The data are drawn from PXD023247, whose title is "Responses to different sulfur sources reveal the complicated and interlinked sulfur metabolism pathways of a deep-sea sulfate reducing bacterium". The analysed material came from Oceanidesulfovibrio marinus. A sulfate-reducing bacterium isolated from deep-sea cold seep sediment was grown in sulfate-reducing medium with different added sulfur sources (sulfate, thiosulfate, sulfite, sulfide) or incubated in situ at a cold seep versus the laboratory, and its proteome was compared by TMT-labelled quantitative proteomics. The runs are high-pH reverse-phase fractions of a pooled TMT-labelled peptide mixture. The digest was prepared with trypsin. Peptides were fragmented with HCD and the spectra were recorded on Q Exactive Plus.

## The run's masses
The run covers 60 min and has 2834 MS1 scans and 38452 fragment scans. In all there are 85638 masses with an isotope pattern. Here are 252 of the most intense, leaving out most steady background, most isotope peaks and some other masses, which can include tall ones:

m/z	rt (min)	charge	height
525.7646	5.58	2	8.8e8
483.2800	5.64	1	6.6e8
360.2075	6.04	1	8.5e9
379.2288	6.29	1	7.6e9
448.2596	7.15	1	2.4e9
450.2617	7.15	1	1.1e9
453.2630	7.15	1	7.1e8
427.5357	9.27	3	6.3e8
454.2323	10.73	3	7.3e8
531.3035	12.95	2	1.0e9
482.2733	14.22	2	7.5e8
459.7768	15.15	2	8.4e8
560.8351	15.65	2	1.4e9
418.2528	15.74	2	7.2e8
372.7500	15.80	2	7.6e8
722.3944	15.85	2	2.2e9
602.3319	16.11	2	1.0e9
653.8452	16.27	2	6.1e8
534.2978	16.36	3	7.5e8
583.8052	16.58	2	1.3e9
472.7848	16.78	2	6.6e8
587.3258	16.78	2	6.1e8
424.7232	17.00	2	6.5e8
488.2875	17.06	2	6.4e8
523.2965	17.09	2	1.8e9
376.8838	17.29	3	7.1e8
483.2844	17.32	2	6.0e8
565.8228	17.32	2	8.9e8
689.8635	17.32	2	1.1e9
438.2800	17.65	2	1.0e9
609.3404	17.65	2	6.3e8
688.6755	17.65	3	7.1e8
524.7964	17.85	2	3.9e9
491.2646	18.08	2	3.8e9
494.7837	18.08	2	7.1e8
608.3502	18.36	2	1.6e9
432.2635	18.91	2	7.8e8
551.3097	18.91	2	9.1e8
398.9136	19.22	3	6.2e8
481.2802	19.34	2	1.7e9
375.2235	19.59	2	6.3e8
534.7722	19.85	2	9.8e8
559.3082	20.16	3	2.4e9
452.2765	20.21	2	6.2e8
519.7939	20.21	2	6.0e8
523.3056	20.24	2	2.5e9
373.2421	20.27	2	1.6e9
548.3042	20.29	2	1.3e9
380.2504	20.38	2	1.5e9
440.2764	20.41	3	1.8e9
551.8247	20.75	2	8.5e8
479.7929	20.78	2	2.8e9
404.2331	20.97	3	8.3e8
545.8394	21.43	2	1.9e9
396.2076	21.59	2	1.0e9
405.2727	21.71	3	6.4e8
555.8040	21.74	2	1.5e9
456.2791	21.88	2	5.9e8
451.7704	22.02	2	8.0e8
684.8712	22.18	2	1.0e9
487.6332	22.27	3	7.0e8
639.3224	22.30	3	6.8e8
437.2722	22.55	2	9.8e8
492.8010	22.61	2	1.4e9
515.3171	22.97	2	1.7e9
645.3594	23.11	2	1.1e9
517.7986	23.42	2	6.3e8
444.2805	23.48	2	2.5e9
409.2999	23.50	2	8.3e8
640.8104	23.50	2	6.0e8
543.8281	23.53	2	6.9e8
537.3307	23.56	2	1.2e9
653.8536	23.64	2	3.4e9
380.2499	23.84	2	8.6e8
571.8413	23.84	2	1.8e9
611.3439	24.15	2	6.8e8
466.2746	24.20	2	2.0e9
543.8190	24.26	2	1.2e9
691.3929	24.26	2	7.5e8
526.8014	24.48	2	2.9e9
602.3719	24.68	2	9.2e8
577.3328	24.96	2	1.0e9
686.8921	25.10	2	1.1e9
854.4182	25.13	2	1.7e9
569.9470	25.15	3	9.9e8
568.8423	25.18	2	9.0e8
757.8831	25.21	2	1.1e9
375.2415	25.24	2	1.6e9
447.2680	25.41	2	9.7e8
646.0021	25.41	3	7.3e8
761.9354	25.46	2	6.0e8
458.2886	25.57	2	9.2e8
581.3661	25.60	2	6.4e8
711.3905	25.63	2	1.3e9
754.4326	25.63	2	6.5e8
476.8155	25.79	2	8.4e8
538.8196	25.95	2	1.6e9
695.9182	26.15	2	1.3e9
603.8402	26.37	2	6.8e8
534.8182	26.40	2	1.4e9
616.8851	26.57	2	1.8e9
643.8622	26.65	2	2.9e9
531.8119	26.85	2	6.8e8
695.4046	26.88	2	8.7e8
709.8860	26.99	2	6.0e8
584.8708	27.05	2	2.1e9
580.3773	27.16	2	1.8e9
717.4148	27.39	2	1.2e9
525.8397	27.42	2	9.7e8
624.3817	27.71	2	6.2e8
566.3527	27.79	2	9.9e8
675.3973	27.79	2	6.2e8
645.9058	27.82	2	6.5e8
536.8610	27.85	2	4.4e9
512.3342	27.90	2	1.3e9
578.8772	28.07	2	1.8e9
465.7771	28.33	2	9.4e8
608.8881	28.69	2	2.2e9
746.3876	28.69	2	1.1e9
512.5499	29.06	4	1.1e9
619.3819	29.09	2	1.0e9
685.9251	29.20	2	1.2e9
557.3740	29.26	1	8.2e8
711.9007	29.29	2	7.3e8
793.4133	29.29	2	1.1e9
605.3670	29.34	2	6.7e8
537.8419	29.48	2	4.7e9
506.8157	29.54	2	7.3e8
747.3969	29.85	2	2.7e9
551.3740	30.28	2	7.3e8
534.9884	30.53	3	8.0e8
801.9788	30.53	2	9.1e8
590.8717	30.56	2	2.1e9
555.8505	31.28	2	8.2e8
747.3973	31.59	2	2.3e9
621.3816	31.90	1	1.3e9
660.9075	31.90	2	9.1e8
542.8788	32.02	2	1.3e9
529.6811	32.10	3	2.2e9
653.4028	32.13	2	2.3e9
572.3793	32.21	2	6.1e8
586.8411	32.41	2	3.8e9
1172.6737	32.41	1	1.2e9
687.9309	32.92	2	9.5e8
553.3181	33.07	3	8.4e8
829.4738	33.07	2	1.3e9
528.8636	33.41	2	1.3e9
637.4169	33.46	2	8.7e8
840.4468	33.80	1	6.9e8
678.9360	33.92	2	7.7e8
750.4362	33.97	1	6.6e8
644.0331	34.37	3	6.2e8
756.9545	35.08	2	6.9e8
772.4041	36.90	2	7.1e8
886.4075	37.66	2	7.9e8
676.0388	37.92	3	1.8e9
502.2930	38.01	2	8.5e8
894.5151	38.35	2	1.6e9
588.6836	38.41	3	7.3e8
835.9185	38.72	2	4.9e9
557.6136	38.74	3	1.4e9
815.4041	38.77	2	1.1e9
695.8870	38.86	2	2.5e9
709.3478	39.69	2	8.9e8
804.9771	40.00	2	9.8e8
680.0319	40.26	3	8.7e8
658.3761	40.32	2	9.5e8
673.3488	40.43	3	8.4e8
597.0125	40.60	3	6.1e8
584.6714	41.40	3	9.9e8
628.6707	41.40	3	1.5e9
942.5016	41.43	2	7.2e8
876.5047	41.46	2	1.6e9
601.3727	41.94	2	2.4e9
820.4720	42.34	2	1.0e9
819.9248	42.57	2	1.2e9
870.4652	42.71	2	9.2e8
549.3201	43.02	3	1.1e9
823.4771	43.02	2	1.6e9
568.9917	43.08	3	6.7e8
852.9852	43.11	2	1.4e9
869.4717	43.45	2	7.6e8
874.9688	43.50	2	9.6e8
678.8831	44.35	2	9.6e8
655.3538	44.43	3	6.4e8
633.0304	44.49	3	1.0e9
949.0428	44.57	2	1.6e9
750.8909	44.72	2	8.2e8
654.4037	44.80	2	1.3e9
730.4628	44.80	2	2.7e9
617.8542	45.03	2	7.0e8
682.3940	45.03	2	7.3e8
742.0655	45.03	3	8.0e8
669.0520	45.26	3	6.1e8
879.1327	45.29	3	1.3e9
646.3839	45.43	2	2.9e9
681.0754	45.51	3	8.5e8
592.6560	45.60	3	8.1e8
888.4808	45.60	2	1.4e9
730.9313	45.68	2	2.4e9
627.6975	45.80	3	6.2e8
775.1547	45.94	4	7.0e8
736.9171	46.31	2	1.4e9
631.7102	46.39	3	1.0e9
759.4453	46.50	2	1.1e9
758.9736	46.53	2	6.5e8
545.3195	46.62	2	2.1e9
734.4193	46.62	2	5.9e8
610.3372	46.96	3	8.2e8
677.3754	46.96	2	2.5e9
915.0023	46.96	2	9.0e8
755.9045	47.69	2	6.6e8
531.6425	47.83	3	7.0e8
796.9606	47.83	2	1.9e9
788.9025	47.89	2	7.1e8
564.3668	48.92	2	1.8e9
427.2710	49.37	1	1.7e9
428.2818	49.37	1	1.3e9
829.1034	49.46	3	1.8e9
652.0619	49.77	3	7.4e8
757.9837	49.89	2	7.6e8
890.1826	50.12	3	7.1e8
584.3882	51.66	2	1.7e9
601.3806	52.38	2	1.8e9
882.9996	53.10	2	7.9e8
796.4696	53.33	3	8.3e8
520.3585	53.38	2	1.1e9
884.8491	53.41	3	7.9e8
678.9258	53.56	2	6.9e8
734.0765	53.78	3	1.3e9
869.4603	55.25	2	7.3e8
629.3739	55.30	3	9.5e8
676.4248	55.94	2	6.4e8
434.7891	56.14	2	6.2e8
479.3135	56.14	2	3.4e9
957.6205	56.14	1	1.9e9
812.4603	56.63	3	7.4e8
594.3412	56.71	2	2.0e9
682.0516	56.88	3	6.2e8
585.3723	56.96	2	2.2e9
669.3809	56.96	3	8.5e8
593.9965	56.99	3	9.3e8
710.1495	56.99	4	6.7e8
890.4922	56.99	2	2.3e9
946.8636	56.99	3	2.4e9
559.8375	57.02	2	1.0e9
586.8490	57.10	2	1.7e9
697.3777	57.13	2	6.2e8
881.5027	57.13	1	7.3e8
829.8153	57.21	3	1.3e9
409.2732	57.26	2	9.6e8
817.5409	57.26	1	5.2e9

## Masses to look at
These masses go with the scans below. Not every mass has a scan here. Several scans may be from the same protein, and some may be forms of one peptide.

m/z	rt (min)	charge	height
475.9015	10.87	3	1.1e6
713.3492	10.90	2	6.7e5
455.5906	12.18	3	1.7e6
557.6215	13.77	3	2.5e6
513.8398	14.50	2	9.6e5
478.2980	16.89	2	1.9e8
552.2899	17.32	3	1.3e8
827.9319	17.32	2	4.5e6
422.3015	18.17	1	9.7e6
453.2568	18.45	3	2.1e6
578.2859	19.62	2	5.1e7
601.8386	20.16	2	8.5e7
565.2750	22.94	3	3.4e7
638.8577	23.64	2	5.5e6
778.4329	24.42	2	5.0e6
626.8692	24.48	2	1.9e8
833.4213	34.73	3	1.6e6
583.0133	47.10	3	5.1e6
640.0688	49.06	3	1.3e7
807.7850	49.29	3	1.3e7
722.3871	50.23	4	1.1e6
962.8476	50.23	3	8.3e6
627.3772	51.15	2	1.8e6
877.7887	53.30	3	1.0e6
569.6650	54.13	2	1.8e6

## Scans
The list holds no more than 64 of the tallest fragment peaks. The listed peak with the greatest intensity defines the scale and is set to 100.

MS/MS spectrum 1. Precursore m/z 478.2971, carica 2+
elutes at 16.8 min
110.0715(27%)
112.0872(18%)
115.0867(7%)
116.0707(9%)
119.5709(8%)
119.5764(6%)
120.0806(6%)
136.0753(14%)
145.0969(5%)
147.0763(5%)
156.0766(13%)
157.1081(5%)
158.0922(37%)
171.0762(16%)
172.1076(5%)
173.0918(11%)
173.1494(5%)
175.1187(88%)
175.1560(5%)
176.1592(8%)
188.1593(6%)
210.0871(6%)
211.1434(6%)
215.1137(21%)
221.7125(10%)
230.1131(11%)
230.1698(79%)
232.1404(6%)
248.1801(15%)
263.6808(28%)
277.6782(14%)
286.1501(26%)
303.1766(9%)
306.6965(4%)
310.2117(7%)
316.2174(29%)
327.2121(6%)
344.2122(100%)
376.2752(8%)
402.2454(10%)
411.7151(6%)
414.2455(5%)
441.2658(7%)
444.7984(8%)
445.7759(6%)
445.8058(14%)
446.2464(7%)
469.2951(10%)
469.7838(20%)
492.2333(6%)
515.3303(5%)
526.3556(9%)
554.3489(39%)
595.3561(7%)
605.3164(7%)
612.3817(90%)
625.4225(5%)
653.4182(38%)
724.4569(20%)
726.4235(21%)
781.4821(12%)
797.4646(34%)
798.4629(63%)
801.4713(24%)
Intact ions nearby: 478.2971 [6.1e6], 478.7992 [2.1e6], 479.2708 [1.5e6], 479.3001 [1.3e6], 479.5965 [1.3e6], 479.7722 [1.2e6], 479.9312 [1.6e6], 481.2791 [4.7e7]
Possible identities:
- (+229.16)-NPIVAGR [firm, 99%]
Source protein: MEMO1 family protein DQK91_09800 (amrB, A0A6P1ZI51)
Interpreted peaks: immonium R-NH3 (112.0872) | y1-H2O+ (157.1081) | y1-NH3+ (158.0922) | y1+ (175.1187) | internal PI (211.1434) | y2-NH3+ (215.1137) | intact tag (230.1698) | y2+ (232.1404) | y3-NH3+ (286.1501) | y3+ (303.1766) | y6++ (306.6965) | internal PIV (310.2117) | a1+ (316.2174) | b1+ (344.2122) | y4+ (402.2454) | b2+ (441.2658) | parent-H2O++ (469.2951) | parent-NH3++ (469.7838) | y5+ (515.3303) | a3+ (526.3556) | b3+ (554.3489) | y6-NH3+ (595.3561) | y6+ (612.3817) | a4+ (625.4225) | b4+ (653.4182) | b5+ (724.4569) | b6+ (781.4821)

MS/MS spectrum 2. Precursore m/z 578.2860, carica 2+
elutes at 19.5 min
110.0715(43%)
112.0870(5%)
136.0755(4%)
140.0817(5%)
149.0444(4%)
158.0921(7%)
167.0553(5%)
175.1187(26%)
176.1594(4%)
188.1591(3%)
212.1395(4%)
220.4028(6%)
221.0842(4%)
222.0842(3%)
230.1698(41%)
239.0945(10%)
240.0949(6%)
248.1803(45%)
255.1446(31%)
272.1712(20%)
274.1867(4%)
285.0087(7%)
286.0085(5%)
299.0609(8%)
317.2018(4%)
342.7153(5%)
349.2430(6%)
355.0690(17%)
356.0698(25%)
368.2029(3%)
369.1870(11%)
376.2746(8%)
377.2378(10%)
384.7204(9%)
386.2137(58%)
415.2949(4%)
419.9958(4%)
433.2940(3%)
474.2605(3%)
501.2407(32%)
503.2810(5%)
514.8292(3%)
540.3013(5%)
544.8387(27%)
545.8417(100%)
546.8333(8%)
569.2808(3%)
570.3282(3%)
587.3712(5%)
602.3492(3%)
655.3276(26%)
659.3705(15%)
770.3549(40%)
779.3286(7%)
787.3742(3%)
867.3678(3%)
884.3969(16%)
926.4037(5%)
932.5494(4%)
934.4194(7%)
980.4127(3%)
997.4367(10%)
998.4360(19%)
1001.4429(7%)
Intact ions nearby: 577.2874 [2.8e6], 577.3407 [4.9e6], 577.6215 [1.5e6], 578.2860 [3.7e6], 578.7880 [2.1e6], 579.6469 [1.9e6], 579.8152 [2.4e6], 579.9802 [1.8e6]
Possible identities:
- (+229.16)-FYDDNPR [firm, 99%]
Source protein: MEMO1 family protein DQK91_09800 (amrB, A0A6P1ZI51)
Interpreted peaks: immonium R-NH3 (112.0870) | immonium Y (136.0755) | y1-NH3+ (158.0921) | y1+ (175.1187) | intact tag (230.1698) | y2-NH3+ (255.1446) | y2+ (272.1712) | a1+ (349.2430) | y3-H2O+ (368.2029) | y3-NH3+ (369.1870) | b1+ (377.2378) | y3+ (386.2137) | y4+ (501.2407) | b2+ (540.3013) | parent-H2O++ (569.2808) | b3+ (655.3276) | b4+ (770.3549) | y6+ (779.3286) | b5-NH3+ (867.3678) | b5+ (884.3969)

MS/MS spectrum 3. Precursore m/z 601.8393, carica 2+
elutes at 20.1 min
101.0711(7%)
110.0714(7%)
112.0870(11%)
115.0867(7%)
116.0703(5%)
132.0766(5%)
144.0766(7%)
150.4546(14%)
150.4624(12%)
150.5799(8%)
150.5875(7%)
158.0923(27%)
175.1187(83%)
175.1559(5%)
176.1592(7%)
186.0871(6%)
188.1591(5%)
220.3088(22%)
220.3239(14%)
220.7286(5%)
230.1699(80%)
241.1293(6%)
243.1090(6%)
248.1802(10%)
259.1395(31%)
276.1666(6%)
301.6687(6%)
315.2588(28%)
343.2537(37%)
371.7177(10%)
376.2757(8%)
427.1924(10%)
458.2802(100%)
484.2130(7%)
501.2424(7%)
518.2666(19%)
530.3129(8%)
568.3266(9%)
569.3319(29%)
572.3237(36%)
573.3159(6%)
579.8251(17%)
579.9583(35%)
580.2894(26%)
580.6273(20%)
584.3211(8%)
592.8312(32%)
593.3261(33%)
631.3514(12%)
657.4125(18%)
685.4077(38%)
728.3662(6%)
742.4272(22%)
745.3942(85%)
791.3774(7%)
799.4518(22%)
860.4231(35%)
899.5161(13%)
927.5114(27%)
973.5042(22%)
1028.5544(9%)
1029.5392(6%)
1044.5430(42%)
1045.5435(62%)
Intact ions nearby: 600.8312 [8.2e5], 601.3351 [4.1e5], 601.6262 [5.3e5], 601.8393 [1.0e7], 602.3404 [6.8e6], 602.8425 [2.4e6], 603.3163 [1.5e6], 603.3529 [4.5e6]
Possible identities:
- (+229.16)-LDNIGGQTR [firm, 99%]
Source protein: Riboflavin synthase (E8L03_06635, A0ABX6NF11)
Interpreted peaks: immonium Q (101.0711) | immonium R-NH3 (112.0870) | y1-NH3+ (158.0923) | y1+ (175.1187) | internal GQ (186.0871) | intact tag (230.1699) | internal GGQ (243.1090) | y2-NH3+ (259.1395) | y2+ (276.1666) | a1+ (315.2588) | b1+ (343.2537) | b2+ (458.2802) | y5-NH3+ (501.2424) | y5+ (518.2666) | b3+ (572.3237) | parent-H2O++ (592.8312) | parent-NH3++ (593.3261) | y6+ (631.3514) | a4+ (657.4125) | b4+ (685.4077) | y7-NH3+ (728.3662) | b5+ (742.4272) | y7+ (745.3942) | b6+ (799.4518) | y8+ (860.4231) | a7+ (899.5161) | b7+ (927.5114) | b8+ (1028.5544)

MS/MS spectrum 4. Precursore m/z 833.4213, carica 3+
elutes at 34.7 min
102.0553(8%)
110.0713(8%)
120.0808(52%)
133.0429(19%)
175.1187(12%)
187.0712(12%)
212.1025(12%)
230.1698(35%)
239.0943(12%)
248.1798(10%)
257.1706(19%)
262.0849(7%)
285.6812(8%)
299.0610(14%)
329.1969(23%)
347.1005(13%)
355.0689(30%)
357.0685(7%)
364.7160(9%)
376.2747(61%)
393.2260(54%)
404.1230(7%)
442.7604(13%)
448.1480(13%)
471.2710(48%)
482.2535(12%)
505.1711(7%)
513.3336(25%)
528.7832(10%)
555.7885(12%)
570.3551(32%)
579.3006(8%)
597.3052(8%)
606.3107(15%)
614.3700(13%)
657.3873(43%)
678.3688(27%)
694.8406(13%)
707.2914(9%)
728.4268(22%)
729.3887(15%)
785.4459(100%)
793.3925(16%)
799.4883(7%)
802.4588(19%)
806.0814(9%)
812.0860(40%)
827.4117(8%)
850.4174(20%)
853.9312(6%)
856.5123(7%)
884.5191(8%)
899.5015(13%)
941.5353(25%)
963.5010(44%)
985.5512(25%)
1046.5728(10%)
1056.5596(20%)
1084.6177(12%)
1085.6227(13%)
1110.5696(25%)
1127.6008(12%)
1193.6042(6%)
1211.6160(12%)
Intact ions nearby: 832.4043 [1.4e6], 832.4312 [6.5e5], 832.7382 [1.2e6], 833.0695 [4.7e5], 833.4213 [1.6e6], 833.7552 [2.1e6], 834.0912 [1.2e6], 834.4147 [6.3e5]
Possible identities:
- (+229.16)-M(+15.99)TTVNGLFTC(+57.02)ADGVGASGHK(+229.16) with an M+1 precursor [good, 90%]
Source protein: Adenylyl-sulfate reductase subunit alpha (DQK91_00230, A0A6P1ZPA3)
Interpreted peaks: immonium H (110.0713) | immonium F (120.0808) | immonium C(cam) (133.0429) | internal AD (187.0712) | intact tag (230.1698) | y2++ (257.1706) | internal TC(+57.02) (262.0849) | y3++ (285.6812) | y4++ (329.1969) | internal C(+57.02)AD (347.1005) | y5++ (364.7160) | y1+ (376.2747) | y6++ (393.2260) | internal C(+57.02)ADG (404.1230) | y7++ (442.7604) | internal TC(+57.02)AD (448.1480) | y8++ (471.2710) | y2+ (513.3336) | y9++ (528.7832) | y10-NH3++ (555.7885) | y3+ (570.3551) | b3+ (579.3006) | b4-CH4SO+ (614.3700) | y4+ (657.3873) | b4+ (678.3688) | y12++ (694.8406) | y5+ (728.4268) | y6+ (785.4459) | parent-NH3+++ (827.4117) | y7+ (884.5191) | y8+ (941.5353) | y9+ (1056.5596) | y10-NH3+ (1110.5696) | y10+ (1127.6008) | b9-NH3+ (1193.6042)
Another precursor seems to contribute: (+229.16)-LTNLGAGEVPNC(+57.02)VTNM(+15.99)QM(+15.99)ER/3 at m/z 832.40, with y1+ (175.1187) | b6+ (799.4883) | b7+ (856.5123) | b8+ (985.5512) | b9+ (1084.6177)

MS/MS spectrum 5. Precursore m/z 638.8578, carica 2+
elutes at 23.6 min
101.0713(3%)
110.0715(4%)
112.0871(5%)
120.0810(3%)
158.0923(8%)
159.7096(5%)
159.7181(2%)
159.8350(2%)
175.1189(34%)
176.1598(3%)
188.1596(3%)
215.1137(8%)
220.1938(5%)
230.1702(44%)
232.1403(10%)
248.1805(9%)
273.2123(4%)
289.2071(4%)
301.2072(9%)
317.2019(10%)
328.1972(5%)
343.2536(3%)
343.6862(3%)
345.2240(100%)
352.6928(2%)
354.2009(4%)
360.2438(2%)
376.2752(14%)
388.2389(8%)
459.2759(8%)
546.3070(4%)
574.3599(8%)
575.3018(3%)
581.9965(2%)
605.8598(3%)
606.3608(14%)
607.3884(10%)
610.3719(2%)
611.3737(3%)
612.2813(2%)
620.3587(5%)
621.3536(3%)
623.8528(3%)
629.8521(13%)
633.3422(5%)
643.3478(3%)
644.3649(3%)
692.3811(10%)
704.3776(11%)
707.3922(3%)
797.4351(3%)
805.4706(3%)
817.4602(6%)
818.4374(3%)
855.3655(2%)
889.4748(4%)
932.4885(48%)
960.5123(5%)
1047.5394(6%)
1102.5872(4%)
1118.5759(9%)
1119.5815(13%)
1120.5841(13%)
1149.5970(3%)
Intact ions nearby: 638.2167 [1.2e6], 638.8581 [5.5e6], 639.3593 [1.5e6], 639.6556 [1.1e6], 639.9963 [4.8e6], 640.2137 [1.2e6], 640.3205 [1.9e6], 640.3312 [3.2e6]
Possible identities:
- (+229.16)-SAASSALDIGR [firm, 99%]
Source protein: Biotin--[acetyl-CoA-carboxylase] ligase (E8L03_04530, A0ABX6NCA9)
Interpreted peaks: immonium R-NH3 (112.0871) | y1-NH3+ (158.0923) | y1+ (175.1189) | y2-NH3+ (215.1137) | intact tag (230.1702) | y2+ (232.1403) | a1+ (289.2071) | b1+ (317.2019) | y3-NH3+ (328.1972) | y3+ (345.2240) | a2+ (360.2438) | b2+ (388.2389) | b3+ (459.2759) | b4+ (546.3070) | parent-H2O++ (629.8521) | b5+ (633.3422) | b6+ (704.3776) | b7+ (817.4602) | y8+ (818.4374) | y9+ (889.4748) | b8+ (932.4885) | y10+ (960.5123) | b10+ (1102.5872)

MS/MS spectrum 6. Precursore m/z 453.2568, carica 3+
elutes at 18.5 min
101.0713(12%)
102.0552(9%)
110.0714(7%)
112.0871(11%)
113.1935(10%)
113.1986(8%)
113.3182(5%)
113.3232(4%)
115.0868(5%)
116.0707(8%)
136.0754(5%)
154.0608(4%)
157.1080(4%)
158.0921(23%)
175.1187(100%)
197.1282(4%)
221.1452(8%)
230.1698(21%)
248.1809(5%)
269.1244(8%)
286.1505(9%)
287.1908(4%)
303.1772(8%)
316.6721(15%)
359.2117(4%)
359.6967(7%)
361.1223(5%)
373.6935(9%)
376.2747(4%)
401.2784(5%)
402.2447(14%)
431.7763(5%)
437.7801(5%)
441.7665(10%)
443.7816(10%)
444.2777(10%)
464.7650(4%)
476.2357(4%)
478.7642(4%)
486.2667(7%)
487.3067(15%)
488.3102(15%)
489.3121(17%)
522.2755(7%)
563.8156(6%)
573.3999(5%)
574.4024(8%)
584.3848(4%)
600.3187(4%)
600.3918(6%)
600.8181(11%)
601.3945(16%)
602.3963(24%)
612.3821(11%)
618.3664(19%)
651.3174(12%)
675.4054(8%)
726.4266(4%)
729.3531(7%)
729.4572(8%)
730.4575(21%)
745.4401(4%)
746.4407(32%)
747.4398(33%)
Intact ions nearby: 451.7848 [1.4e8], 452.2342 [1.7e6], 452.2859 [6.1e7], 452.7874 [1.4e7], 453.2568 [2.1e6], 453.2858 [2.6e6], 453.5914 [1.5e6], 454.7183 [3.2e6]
Against scan 1, the neutral mass is about 402.17 Da heavier. Shared peaks include scan 1's y1+, y3+, y4+ and y6+.
Possible identities:
- (+229.16)-MDRNPIVAGR [firm, 99%]
Source protein: MEMO1 family protein DQK91_09800 (amrB, A0A6P1ZI51)
Interpreted peaks: immonium R-NH3 (112.0871) | y1-H2O+ (157.1080) | y1-NH3+ (158.0921) | y1+ (175.1187) | intact tag (230.1698) | y3-NH3+ (286.1505) | y3+ (303.1772) | b3++ (316.6721) | b4++ (373.6935) | y4+ (402.2447) | y8++ (441.7665) | b2+ (476.2357) | b6++ (478.7642) | b8++ (563.8156) | y6+ (612.3821) | y7+ (726.4266) | b4-NH3+ (729.3531)

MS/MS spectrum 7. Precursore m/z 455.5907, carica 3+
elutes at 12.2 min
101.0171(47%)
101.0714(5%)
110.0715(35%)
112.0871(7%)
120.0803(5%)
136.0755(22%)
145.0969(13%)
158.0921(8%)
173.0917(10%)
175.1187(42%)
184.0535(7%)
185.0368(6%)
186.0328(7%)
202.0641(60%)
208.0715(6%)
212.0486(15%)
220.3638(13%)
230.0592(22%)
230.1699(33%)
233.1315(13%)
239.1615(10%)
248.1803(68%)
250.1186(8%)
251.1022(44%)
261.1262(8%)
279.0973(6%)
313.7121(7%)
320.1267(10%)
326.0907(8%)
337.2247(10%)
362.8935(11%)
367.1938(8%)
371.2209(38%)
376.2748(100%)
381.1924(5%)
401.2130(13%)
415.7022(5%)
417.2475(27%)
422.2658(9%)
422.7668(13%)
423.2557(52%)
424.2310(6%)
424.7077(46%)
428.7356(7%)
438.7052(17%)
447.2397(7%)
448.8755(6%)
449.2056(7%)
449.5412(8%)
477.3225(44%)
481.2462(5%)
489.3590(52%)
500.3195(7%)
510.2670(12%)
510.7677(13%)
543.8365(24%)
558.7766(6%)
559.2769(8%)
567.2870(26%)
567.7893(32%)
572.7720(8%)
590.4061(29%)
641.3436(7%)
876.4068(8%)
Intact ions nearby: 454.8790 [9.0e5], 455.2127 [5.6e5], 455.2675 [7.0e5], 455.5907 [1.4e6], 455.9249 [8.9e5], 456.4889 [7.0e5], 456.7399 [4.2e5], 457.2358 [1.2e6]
Possible identities:
- (+229.16)-DYSSGHIK(+229.16) [good, 90%]
Source protein: Cofactor-independent phosphoglycerate mutase (DQK91_00455, A0A6M4XB28)
Interpreted peaks: immonium H (110.0715) | immonium Y (136.0755) | intact tag (230.1699) | y3++ (313.7121) | y1+ (376.2748) | b6++ (438.7052) | y2+ (489.3590) | b6+ (876.4068)

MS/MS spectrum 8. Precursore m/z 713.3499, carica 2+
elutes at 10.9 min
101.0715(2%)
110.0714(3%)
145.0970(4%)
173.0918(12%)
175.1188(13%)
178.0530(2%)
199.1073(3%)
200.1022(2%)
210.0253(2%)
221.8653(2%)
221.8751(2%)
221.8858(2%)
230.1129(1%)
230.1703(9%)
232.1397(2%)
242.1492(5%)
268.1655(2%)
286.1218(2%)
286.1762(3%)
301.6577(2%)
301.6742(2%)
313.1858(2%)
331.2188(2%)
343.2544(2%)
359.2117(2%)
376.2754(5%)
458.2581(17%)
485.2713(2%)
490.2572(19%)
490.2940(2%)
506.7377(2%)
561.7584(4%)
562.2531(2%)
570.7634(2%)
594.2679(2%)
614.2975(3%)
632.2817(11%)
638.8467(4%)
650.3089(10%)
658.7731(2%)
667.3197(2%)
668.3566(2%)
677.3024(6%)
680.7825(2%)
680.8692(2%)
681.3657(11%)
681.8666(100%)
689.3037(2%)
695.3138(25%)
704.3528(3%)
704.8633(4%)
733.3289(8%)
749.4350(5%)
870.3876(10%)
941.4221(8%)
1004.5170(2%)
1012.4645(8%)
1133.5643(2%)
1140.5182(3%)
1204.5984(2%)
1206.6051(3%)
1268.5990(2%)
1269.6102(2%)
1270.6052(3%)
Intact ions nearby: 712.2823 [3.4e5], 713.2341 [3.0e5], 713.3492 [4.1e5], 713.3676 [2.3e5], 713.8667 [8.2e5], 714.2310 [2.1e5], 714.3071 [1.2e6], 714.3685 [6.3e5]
Possible identities:
- TALQAAHTPNMDR [firm, 99%]
Source protein: Cofactor-independent phosphoglycerate mutase (DQK91_00455, A0A6M4XB28)
Interpreted peaks: immonium Q (101.0715) | immonium H (110.0714) | a2+ (145.0970) | b2+ (173.0918) | y1+ (175.1188) | b3-H2O+ (268.1655) | b3+ (286.1762) | internal ALQ (313.1858) | b5+ (485.2713) | y9++ (506.7377) | y10-H2O++ (561.7584) | y10-NH3++ (562.2531) | y10++ (570.7634) | y5+ (632.2817) | y6+ (733.3289) | y7+ (870.3876) | y8+ (941.4221) | y9+ (1012.4645) | y10+ (1140.5182)

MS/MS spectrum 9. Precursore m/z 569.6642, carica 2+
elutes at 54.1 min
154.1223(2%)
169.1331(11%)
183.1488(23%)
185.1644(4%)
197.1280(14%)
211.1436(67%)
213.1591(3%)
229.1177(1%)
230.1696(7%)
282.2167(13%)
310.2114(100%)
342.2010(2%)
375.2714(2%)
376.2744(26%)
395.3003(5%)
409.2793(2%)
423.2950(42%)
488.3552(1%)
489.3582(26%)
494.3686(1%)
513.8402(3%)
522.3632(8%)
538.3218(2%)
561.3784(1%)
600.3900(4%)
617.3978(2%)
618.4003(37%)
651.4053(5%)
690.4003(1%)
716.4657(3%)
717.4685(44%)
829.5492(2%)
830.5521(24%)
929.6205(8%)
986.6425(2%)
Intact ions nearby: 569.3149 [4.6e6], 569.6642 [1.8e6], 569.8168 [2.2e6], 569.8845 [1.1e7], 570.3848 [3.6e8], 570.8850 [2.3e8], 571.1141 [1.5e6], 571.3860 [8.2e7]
Possible identities: no peptide assigned

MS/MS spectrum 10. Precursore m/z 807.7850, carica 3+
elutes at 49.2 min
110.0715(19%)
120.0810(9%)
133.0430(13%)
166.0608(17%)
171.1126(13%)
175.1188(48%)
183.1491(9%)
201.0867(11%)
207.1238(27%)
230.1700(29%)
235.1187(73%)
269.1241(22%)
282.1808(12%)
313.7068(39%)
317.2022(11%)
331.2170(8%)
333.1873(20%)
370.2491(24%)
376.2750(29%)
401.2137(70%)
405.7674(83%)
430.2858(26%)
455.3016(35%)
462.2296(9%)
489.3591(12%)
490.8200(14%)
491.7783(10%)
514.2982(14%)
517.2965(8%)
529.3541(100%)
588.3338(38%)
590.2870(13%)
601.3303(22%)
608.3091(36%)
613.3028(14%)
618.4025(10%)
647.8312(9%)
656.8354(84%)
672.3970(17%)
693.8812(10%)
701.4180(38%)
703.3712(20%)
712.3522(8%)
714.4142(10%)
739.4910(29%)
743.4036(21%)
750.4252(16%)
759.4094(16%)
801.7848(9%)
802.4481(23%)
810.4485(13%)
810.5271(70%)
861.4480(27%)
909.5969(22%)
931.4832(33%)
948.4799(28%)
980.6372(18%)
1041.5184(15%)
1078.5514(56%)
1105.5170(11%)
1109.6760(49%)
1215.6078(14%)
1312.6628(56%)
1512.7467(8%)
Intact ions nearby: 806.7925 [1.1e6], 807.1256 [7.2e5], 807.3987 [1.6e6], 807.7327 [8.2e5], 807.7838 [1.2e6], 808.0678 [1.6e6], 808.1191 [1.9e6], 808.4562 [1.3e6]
Possible identities:
- (+229.16)-SIVPIAVAEPHFEVLQETGR [firm, 99%]
Source protein: MEMO1 family protein DQK91_09800 (amrB, A0A6P1ZI51)
Interpreted peaks: immonium H (110.0715) | immonium F (120.0810) | internal AV (171.1126) | y1+ (175.1188) | internal AE (201.0867) | internal PH-CO (207.1238) | intact tag (230.1700) | internal PH (235.1187) | internal PIA (282.1808) | b1+ (317.2022) | y3+ (333.1873) | b2+ (430.2858) | y4+ (462.2296) | b3+ (529.3541) | y5+ (590.2870) | y10++ (608.3091) | y11-H2O++ (647.8312) | y11++ (656.8354) | b11++ (672.3970) | y6+ (703.3712) | y12-H2O++ (712.3522) | b5+ (739.4910) | parent-H2O+++ (801.7848) | y7+ (802.4481) | b13++ (810.4485) | b6+ (810.5271) | b7+ (909.5969) | y8+ (931.4832) | b8+ (980.6372) | y9+ (1078.5514) | b9+ (1109.6760) | y10+ (1215.6078) | y11+ (1312.6628) | y13+ (1512.7467)

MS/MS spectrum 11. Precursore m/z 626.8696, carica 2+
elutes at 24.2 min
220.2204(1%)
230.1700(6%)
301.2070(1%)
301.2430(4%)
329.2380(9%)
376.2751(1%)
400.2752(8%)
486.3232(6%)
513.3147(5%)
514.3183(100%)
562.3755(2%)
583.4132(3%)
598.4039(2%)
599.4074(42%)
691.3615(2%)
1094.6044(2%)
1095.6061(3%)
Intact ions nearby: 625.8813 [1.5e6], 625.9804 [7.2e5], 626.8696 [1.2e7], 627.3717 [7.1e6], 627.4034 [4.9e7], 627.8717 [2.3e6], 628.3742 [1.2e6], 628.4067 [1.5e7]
Possible identities:
- (+229.16)-AFQDSVK(+229.16) [good, 90%]
Source protein: Probable membrane transporter protein (DQK91_21235, A0A6P1ZBU5)
Interpreted peaks: intact tag (230.1700) | b1+ (301.2070) | y1+ (376.2751) | y3+ (562.3755) | b4+ (691.3615)

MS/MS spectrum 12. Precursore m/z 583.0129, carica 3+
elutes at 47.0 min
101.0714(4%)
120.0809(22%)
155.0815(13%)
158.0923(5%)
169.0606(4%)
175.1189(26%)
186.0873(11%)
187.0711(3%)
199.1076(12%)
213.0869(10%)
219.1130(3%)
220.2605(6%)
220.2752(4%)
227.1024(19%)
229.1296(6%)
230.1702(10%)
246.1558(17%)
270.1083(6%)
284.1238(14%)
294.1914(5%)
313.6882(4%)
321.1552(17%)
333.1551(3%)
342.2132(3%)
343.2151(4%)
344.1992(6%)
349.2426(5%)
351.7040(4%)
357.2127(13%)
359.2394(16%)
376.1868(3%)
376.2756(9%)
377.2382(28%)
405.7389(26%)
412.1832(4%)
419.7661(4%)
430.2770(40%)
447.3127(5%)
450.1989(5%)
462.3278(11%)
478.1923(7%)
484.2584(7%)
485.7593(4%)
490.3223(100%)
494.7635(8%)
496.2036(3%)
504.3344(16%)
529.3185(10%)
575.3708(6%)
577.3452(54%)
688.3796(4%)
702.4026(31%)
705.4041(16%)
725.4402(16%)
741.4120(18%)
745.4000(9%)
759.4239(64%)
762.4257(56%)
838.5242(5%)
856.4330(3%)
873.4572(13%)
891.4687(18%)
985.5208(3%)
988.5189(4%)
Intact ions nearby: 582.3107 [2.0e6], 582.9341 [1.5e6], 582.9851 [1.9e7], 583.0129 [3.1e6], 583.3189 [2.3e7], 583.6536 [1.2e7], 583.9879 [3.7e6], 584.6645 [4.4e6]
Possible identities:
- (+229.16)-EAVPVIFDAAGAK(+229.16) with an M+1 precursor [good, 90%]
Source protein: Flavin-dependent thymidylate synthase (thyX, A0A6P1ZKV8)
Interpreted peaks: immonium F (120.0809) | intact tag (230.1702) | y1+ (376.2756) | y2+ (447.3127) | y3+ (504.3344) | b3+ (529.3185) | y4+ (575.3708) | b5+ (725.4402) | b6+ (838.5242)

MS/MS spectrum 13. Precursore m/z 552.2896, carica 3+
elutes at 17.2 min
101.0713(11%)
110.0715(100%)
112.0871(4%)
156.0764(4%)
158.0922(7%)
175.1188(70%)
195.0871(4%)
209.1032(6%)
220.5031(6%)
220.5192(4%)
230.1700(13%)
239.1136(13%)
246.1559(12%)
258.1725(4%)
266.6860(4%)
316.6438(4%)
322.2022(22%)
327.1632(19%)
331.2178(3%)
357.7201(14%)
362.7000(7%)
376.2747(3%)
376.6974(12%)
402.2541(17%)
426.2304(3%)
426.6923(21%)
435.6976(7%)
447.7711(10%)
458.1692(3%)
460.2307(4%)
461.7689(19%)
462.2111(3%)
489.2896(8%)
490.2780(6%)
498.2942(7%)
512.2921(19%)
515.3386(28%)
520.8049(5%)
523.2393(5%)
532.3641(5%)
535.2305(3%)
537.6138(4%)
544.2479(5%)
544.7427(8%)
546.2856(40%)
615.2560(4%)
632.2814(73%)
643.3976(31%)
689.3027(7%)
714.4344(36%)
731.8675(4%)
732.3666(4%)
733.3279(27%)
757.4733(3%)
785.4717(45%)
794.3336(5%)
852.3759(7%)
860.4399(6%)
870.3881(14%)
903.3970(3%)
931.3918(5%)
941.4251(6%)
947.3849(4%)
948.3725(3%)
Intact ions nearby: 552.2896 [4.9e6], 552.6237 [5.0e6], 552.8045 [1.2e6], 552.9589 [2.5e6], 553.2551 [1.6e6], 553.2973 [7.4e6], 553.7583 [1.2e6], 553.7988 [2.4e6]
Relative to scan 8, this peptide measures about 229.16 Da heavier. The peaks in common include that scan's y1+, y5+, y6+, y7+ and y8+. Shifted by that mass: scan 8's b2+ to 402.2541, b3+ to 515.3386, b5+ to 714.4344.
Possible identities:
- (+229.16)-TALQAAHTPNMDR [firm, 99%]
Source protein: Cofactor-independent phosphoglycerate mutase (DQK91_00455, A0A6M4XB28)
Interpreted peaks: immonium Q (101.0713) | immonium H (110.0715) | immonium R-NH3 (112.0871) | y1-NH3+ (158.0922) | y1+ (175.1188) | internal AH (209.1032) | intact tag (230.1700) | internal HT (239.1136) | y5++ (316.6438) | b1+ (331.2178) | b2+ (402.2541) | y7-H2O++ (426.6923) | y7++ (435.6976) | internal PNMD (458.1692) | b7++ (461.7689) | y8-H2O++ (462.2111) | b8++ (512.2921) | b3+ (515.3386) | y4+ (535.2305) | parent-H2O+++ (546.2856) | y5-NH3+ (615.2560) | y5+ (632.2814) | b4+ (643.3976) | b5+ (714.4344) | b12-H2O++ (731.8675) | b12-NH3++ (732.3666) | y6+ (733.3279) | a6+ (757.4733) | b6+ (785.4717) | y7-H2O+ (852.3759) | y7+ (870.3881) | y8+ (941.4251)

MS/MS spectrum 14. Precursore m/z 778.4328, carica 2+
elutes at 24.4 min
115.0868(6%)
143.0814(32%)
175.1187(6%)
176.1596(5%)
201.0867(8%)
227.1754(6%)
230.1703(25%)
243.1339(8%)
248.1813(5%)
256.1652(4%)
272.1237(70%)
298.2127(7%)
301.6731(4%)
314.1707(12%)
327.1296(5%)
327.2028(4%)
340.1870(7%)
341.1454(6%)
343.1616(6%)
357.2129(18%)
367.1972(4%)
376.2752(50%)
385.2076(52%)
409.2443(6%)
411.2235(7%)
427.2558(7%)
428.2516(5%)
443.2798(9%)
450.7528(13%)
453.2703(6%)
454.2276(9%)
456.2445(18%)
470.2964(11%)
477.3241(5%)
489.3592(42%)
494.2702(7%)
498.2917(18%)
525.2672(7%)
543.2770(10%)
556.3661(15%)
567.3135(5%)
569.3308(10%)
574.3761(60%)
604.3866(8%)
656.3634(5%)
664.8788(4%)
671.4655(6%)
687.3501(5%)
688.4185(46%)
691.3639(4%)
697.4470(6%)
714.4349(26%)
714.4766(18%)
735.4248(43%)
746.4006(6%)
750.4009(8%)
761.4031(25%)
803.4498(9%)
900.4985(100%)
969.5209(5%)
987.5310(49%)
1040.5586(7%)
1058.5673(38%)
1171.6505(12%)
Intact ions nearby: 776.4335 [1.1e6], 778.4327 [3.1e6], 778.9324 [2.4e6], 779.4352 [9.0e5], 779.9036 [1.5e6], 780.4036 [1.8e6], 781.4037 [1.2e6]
Possible identities:
- AAEILASPDNPTK(+229.16) [firm, 99%]
Source protein: Cofactor-independent phosphoglycerate mutase (DQK91_00455, A0A6M4XB28)
Interpreted peaks: a2+ (115.0868) | b2+ (143.0814) | internal AE (201.0867) | internal IL (227.1754) | intact tag (230.1703) | internal EI (243.1339) | b3+ (272.1237) | internal ILA (298.2127) | internal AEI (314.1707) | internal PDN (327.1296) | a4+ (357.2129) | b4-H2O+ (367.1972) | y1+ (376.2752) | b4+ (385.2076) | internal AEIL (427.2558) | y6++ (450.7528) | a5+ (470.2964) | y2+ (477.3241) | y7++ (494.2702) | b5+ (498.2917) | y3-H2O+ (556.3661) | b6+ (569.3308) | y3+ (574.3761) | b7+ (656.3634) | y4+ (688.4185) | y5+ (803.4498) | y6+ (900.4985) | y7-H2O+ (969.5209) | y7+ (987.5310) | y8-H2O+ (1040.5586) | y8+ (1058.5673) | y9+ (1171.6505)

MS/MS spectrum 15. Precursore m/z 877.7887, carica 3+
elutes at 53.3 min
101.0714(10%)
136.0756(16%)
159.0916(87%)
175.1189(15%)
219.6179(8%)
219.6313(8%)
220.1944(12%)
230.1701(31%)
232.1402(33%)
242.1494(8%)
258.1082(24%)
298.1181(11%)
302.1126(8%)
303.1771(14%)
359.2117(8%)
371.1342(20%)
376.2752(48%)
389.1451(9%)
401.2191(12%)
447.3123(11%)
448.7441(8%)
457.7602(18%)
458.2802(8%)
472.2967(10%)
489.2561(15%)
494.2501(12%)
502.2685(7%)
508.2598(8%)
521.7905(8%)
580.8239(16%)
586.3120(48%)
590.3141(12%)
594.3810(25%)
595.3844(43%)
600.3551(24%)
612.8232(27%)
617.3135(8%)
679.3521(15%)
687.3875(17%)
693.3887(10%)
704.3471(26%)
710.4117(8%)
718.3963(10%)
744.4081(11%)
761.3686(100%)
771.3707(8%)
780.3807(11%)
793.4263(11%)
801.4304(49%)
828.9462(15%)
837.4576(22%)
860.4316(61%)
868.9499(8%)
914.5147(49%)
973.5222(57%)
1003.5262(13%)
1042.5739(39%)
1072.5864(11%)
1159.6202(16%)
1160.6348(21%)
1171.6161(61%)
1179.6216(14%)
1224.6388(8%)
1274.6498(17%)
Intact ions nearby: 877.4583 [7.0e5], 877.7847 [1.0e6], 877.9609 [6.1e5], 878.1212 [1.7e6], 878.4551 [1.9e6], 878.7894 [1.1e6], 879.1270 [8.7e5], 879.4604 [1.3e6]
Possible identities:
- (+229.16)-ELGASGGLQEWDSVIVGSQWAGR [firm, 99%]
Source protein: Biotin--[acetyl-CoA-carboxylase] ligase (E8L03_04530, A0ABX6NCA9)
Interpreted peaks: immonium Q (101.0714) | immonium W (159.0916) | y1+ (175.1189) | intact tag (230.1701) | y2+ (232.1402) | internal LQ (242.1494) | internal QE (258.1082) | internal WD (302.1126) | y3+ (303.1771) | b1+ (359.2117) | internal WDS-H2O (371.1342) | internal WDS (389.1451) | b2+ (472.2967) | y4+ (489.2561) | b4+ (600.3551) | y5+ (617.3135) | b5+ (687.3875) | y6+ (704.3471) | b6+ (744.4081) | y7+ (761.3686) | b7+ (801.4304) | y8+ (860.4316) | b8+ (914.5147) | y9+ (973.5222) | b9+ (1042.5739) | y10+ (1072.5864) | y11+ (1159.6202) | b10+ (1171.6161) | y12+ (1274.6498)

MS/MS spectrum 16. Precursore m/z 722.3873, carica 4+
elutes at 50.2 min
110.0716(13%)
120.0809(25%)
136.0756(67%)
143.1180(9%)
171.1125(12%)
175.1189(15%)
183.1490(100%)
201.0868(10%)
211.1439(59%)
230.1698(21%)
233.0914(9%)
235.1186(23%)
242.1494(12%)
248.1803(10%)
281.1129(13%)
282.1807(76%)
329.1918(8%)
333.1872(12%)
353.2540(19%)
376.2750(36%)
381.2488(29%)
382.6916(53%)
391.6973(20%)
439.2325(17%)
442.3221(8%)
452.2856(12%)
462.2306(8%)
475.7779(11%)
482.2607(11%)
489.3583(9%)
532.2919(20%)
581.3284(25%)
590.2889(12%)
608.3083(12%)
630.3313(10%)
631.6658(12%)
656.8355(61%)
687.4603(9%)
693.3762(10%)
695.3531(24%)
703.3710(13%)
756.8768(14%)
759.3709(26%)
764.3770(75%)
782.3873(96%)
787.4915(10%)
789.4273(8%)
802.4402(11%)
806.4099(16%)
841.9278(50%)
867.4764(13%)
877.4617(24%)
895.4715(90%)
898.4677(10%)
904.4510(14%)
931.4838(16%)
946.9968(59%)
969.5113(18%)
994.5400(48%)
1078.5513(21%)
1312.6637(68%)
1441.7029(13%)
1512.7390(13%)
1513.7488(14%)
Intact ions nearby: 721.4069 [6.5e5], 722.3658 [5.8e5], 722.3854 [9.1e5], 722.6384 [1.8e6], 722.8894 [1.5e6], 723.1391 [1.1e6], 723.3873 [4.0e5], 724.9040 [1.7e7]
Compared with scan 10, this peptide measures about 465.19 Da heavier. The peaks in common include that scan's y6+, y7+, y8+, y9+, y10++, y11+, y11++ and y13+. Moved by the same mass: scan 10's b1+ to 782.3873 (b5+ here), b2+ to 895.4715 (b6+ here), b3+ to 994.5400 (b7+ here).
Possible identities:
- (+229.16)-NTSYSIVPIAVAEPHFEVLQETGR [firm, 99%]
Source protein: MEMO1 family protein DQK91_09800 (amrB, A0A6P1ZI51)
Interpreted peaks: immonium H (110.0716) | immonium F (120.0809) | immonium Y (136.0756) | internal AV-CO (143.1180) | internal AV (171.1125) | y1+ (175.1189) | internal PI-CO (183.1490) | internal AE (201.0868) | internal PI (211.1439) | intact tag (230.1698) | internal PH (235.1186) | internal LQ (242.1494) | internal PIA (282.1807) | y3+ (333.1872) | internal VPIA (381.2488) | internal PIAVA (452.2856) | y4+ (462.2306) | b3+ (532.2919) | internal PIAVAE (581.3284) | y5+ (590.2889) | y10++ (608.3083) | y17+++ (631.6658) | y11++ (656.8355) | b4+ (695.3531) | y6+ (703.3710) | y13++ (756.8768) | b5-H2O+ (764.3770) | b5+ (782.3873) | y7+ (802.4402) | y14++ (806.4099) | y15++ (841.9278) | a6+ (867.4764) | b6-H2O+ (877.4617) | b6+ (895.4715) | y16++ (898.4677) | y8+ (931.4838) | y17++ (946.9968) | b16-H2O++ (969.5113) | b7+ (994.5400) | y9+ (1078.5513) | y11+ (1312.6637) | y12+ (1441.7029) | y13+ (1512.7390) | y13+ 13C (1513.7488)
Another precursor seems to contribute: (+229.16)-DLGDEPLYQDFELAGPR/3 at m/z 722.03, with y3+ (329.1918) | b4+ (630.3313) | b5+ (759.3709) | y7+ (789.4273) | y8+ (904.4510)

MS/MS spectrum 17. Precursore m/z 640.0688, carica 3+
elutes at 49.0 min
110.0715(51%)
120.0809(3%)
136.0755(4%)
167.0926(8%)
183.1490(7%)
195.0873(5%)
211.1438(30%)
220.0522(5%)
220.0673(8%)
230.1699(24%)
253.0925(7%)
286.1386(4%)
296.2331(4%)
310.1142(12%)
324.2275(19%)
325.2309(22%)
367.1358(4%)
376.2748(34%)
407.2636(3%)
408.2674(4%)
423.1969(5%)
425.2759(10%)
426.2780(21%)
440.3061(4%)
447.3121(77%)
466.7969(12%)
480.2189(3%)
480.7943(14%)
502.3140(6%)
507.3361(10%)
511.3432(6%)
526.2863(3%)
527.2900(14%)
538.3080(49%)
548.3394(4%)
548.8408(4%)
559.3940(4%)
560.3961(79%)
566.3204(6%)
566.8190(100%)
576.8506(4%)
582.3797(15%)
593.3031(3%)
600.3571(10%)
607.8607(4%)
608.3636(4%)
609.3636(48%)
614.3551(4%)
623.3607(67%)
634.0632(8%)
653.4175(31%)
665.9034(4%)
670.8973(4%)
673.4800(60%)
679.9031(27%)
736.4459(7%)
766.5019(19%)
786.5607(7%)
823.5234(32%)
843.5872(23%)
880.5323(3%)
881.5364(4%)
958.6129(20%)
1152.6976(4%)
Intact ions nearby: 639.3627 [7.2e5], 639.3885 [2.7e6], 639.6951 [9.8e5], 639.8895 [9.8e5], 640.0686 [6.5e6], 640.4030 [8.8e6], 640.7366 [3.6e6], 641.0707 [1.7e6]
Possible identities:
- (+229.16)-PLAAAIGHDGLLLAK(+229.16) [firm, 99%]
Source protein: PLP-dependent lyase/thiolase (E8L03_10565, A0ABX6NIB1)
Interpreted peaks: immonium H (110.0715) | internal GH-CO (167.0926) | internal GH (195.0873) | intact tag (230.1699) | internal HD (253.0925) | internal DGL (286.1386) | internal GHD (310.1142) | internal GHDG (367.1358) | y1+ (376.2748) | internal IGHD (423.1969) | b2+ (440.3061) | y2+ (447.3121) | b8++ (480.7943) | b3+ (511.3432) | b9++ (538.3080) | y8++ (548.3394) | y8++ 13C (548.8408) | y3+ (560.3961) | b10++ (566.8190) | y9++ (576.8506) | b4+ (582.3797) | b11-H2O++ (614.3551) | b11++ (623.3607) | parent-H2O+++ (634.0632) | b5+ (653.4175) | b12-H2O++ (670.8973) | y4+ (673.4800) | b12++ (679.9031) | b13++ (736.4459) | b6+ (766.5019) | y5+ (786.5607) | b7+ (823.5234) | y6+ (843.5872) | y7+ (958.6129) | y9+ (1152.6976)

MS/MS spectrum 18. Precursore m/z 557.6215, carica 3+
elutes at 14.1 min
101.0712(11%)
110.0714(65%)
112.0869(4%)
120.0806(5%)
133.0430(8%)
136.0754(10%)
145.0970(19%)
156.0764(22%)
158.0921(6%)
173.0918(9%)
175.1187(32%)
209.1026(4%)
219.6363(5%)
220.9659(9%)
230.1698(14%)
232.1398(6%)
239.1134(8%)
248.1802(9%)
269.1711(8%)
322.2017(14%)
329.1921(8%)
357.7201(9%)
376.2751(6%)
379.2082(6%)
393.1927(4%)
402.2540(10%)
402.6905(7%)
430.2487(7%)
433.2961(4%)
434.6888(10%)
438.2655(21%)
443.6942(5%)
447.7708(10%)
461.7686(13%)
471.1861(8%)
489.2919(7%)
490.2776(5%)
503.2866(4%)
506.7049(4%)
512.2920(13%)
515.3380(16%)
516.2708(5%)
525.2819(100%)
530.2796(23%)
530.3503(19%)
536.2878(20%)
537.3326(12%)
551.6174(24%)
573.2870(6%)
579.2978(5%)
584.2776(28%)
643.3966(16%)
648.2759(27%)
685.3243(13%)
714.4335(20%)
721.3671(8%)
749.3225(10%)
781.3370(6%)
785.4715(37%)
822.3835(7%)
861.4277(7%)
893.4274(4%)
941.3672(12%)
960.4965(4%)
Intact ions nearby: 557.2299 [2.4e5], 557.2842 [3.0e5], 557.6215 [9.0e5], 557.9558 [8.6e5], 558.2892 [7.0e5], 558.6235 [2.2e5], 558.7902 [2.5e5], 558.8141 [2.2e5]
Against scan 13, the neutral mass is about 16.00 Da heavier. The peaks in common include that scan's b2+, b3+, b4+, b5+, b6+, b7++, b8++ and y1+. Shifted by that mass, divided by the ion's charge: scan 13's y5+ to 648.2759, y6+ to 749.3225, y7++ to 443.6942.
Possible identities:
- (+229.16)-TALQAAHTPNM(+15.99)DR [firm, 99%]
Source protein: Cofactor-independent phosphoglycerate mutase (DQK91_00455, A0A6M4XB28)
Interpreted peaks: immonium Q (101.0712) | immonium H (110.0714) | immonium R-NH3 (112.0869) | y1-NH3+ (158.0921) | y1+ (175.1187) | intact tag (230.1698) | b2+ (402.2540) | y7-H2O++ (434.6888) | y7++ (443.6942) | b7++ (461.7686) | b8-H2O++ (503.2866) | b8++ (512.2920) | b3+ (515.3380) | parent-CH4SO+++ (536.2878) | parent-H2O+++ (551.6174) | y5-CH4SO+ (584.2776) | b4+ (643.3966) | y5+ (648.2759) | y6-CH4SO+ (685.3243) | b5+ (714.4335) | y6+ (749.3225) | b6+ (785.4715) | y7-CH4SO+ (822.3835)

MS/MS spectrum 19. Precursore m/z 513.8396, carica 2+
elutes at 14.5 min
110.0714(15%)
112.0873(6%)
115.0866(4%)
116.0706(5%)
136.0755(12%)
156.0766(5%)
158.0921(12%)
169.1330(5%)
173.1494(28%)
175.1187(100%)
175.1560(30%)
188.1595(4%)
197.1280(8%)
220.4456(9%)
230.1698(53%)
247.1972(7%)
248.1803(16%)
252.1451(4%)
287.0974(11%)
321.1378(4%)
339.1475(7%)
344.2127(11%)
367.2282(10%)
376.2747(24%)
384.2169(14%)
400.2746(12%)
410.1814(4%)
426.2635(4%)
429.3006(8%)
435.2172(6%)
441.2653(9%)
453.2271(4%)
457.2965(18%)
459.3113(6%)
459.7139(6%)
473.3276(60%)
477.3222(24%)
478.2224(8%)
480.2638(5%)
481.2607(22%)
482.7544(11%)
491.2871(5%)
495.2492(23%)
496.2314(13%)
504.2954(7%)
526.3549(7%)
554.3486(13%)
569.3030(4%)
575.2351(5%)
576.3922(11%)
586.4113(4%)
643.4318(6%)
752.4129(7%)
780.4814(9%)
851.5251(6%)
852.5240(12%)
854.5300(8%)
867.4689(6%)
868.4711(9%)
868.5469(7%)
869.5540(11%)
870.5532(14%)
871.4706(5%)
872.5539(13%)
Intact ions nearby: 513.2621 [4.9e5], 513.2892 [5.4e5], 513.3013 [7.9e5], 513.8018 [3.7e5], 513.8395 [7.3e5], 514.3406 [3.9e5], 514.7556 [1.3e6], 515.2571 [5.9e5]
Possible identities: unidentified

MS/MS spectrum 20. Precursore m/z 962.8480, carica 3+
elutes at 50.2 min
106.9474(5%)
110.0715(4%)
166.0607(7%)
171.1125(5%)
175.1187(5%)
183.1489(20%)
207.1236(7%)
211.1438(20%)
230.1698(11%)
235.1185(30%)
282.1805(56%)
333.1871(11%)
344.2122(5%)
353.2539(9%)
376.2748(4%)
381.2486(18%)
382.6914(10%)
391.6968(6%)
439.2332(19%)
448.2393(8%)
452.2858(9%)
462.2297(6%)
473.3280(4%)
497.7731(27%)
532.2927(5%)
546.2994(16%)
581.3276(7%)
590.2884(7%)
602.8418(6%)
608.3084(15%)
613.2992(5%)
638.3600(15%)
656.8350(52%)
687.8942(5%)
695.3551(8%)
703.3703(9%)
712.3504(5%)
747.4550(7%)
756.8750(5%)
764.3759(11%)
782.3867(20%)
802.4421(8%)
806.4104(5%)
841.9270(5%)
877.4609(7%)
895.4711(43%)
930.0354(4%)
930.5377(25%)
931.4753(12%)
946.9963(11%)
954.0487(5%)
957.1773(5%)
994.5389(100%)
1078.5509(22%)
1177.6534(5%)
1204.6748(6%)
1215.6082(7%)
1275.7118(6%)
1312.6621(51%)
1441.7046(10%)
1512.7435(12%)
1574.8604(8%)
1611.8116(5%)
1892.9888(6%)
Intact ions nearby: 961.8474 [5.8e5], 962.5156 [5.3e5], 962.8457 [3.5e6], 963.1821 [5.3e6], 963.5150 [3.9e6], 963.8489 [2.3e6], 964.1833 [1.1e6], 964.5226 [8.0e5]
Same neutral mass as scan 16, at another charge and at about the same time. Shared peaks include that scan's y11+, y11++, y12+, y13+, y13++, y14++, y15++ and y17++.
Possible identities:
- (+229.16)-NTSYSIVPIAVAEPHFEVLQETGR [firm, 99%]
Source protein: MEMO1 family protein DQK91_09800 (amrB, A0A6P1ZI51)
Interpreted peaks: immonium H (110.0715) | internal AV (171.1125) | y1+ (175.1187) | internal PI-CO (183.1489) | internal PH-CO (207.1236) | internal PI (211.1438) | intact tag (230.1698) | internal PH (235.1185) | internal PIA (282.1805) | y3+ (333.1871) | b1+ (344.2122) | internal VPIA (381.2486) | internal PIAVA (452.2858) | y4+ (462.2297) | b3+ (532.2927) | internal PIAVAE (581.3276) | y5+ (590.2884) | y10++ (608.3084) | y11++ (656.8350) | b4+ (695.3551) | y6+ (703.3703) | y12-H2O++ (712.3504) | y13++ (756.8750) | b5-H2O+ (764.3759) | b5+ (782.3867) | y7+ (802.4421) | y14++ (806.4104) | y15++ (841.9270) | b6-H2O+ (877.4609) | b6+ (895.4711) | y8+ (931.4753) | y17++ (946.9963) | b7+ (994.5389) | y9+ (1078.5509) | b9+ (1204.6748) | y10+ (1215.6082) | b10+ (1275.7118) | y11+ (1312.6621) | y12+ (1441.7046) | y13+ (1512.7435) | b13+ (1574.8604) | y14+ (1611.8116) | y17+ (1892.9888)

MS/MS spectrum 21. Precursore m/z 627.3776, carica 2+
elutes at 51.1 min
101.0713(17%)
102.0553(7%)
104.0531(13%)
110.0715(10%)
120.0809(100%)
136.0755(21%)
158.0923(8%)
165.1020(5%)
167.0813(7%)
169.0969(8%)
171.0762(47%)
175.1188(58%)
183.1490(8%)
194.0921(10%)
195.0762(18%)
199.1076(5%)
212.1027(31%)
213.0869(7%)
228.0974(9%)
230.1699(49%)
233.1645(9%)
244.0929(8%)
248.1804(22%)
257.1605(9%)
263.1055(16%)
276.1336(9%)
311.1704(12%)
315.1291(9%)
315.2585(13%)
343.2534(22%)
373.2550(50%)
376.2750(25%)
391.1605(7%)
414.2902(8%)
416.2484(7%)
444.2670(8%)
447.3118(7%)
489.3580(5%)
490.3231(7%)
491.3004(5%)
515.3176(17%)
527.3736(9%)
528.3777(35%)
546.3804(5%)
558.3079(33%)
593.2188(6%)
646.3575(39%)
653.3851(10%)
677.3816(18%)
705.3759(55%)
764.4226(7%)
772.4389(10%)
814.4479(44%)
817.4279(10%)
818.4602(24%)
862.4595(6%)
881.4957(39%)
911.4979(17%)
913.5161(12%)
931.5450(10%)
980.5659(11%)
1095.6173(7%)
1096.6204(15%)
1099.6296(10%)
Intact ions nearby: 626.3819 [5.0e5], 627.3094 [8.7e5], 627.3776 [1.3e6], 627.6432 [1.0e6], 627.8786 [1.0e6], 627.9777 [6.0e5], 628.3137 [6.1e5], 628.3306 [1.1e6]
Possible identities:
- (+229.16)-IFYLDVVR [firm, 99%]
Source protein: Acyltransferase (E8L03_16740, A0ABX6NIK2)
Interpreted peaks: immonium F (120.0809) | immonium Y (136.0755) | y1-NH3+ (158.0923) | y1+ (175.1188) | intact tag (230.1699) | y2-NH3+ (257.1605) | a1+ (315.2585) | b1+ (343.2534) | y3+ (373.2550) | b2+ (490.3231) | b3+ (653.3851) | y6+ (764.4226) | b5+ (881.4957) | y7+ (911.4979) | b6+ (980.5659)

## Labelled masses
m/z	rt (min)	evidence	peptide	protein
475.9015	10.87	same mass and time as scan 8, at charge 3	TALQAAHTPNMDR	Cofactor-independent phosphoglycerate mutase (A0A6M4XB28)
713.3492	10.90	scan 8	TALQAAHTPNMDR	Cofactor-independent phosphoglycerate mutase (A0A6M4XB28)
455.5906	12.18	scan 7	(+229.16)-DYSSGHIK(+229.16)	Cofactor-independent phosphoglycerate mutase (A0A6M4XB28)
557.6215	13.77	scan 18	(+229.16)-TALQAAHTPNM(+15.99)DR	Cofactor-independent phosphoglycerate mutase (A0A6M4XB28)
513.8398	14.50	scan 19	unlabelled	-
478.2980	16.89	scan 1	(+229.16)-NPIVAGR	amrB
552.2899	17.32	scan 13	(+229.16)-TALQAAHTPNMDR	Cofactor-independent phosphoglycerate mutase (A0A6M4XB28)
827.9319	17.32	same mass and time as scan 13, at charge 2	(+229.16)-TALQAAHTPNMDR	Cofactor-independent phosphoglycerate mutase (A0A6M4XB28)
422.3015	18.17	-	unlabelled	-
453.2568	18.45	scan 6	(+229.16)-MDRNPIVAGR	amrB
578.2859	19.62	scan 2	(+229.16)-FYDDNPR	amrB
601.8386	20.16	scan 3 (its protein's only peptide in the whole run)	(+229.16)-LDNIGGQTR	Riboflavin synthase (A0ABX6NF11) (rests on one peptide)
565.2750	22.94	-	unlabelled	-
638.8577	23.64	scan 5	(+229.16)-SAASSALDIGR	Biotin--[acetyl-CoA-carboxylase] ligase (A0ABX6NCA9)
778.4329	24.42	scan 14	AAEILASPDNPTK(+229.16)	Cofactor-independent phosphoglycerate mutase (A0A6M4XB28)
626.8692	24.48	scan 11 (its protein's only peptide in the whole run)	(+229.16)-AFQDSVK(+229.16)	Probable membrane transporter protein (A0A6P1ZBU5) (rests on one peptide)
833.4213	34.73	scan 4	(+229.16)-M(+15.99)TTVNGLFTC(+57.02)ADGVGASGHK(+229.16) with an M+1 precursor	Adenylyl-sulfate reductase subunit alpha (A0A6P1ZPA3)
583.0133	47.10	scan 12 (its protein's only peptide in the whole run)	(+229.16)-EAVPVIFDAAGAK(+229.16) with an M+1 precursor	thyX (rests on one peptide)
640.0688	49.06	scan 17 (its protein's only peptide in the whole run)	(+229.16)-PLAAAIGHDGLLLAK(+229.16)	PLP-dependent lyase/thiolase (A0ABX6NIB1) (rests on one peptide)
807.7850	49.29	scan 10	(+229.16)-SIVPIAVAEPHFEVLQETGR	amrB
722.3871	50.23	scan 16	(+229.16)-NTSYSIVPIAVAEPHFEVLQETGR	amrB
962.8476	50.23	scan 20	(+229.16)-NTSYSIVPIAVAEPHFEVLQETGR	amrB
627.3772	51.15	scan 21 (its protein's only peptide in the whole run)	(+229.16)-IFYLDVVR	Acyltransferase (A0ABX6NIK2) (rests on one peptide)
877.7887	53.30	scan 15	(+229.16)-ELGASGGLQEWDSVIVGSQWAGR	Biotin--[acetyl-CoA-carboxylase] ligase (A0ABX6NCA9)
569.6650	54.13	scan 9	unlabelled	-

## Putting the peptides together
- Scans 1, 2, 6, 10, 16 and 20: 5 peptides of MEMO1 family protein DQK91_09800 (amrB, A0A6P1ZI51). These scans cover residues 1-17 and 142-165 of its 273 residues.
- Scans 5 and 15: 2 peptides of Biotin--[acetyl-CoA-carboxylase] ligase (E8L03_04530, A0ABX6NCA9). These scans cover residues 74-107 of its 329 residues.
- Scans 7, 8, 13, 14 and 18: 3 peptides of Cofactor-independent phosphoglycerate mutase (DQK91_00455, A0A6M4XB28). These scans cover residues 28-40, 117-124 and 205-217 of its 411 residues.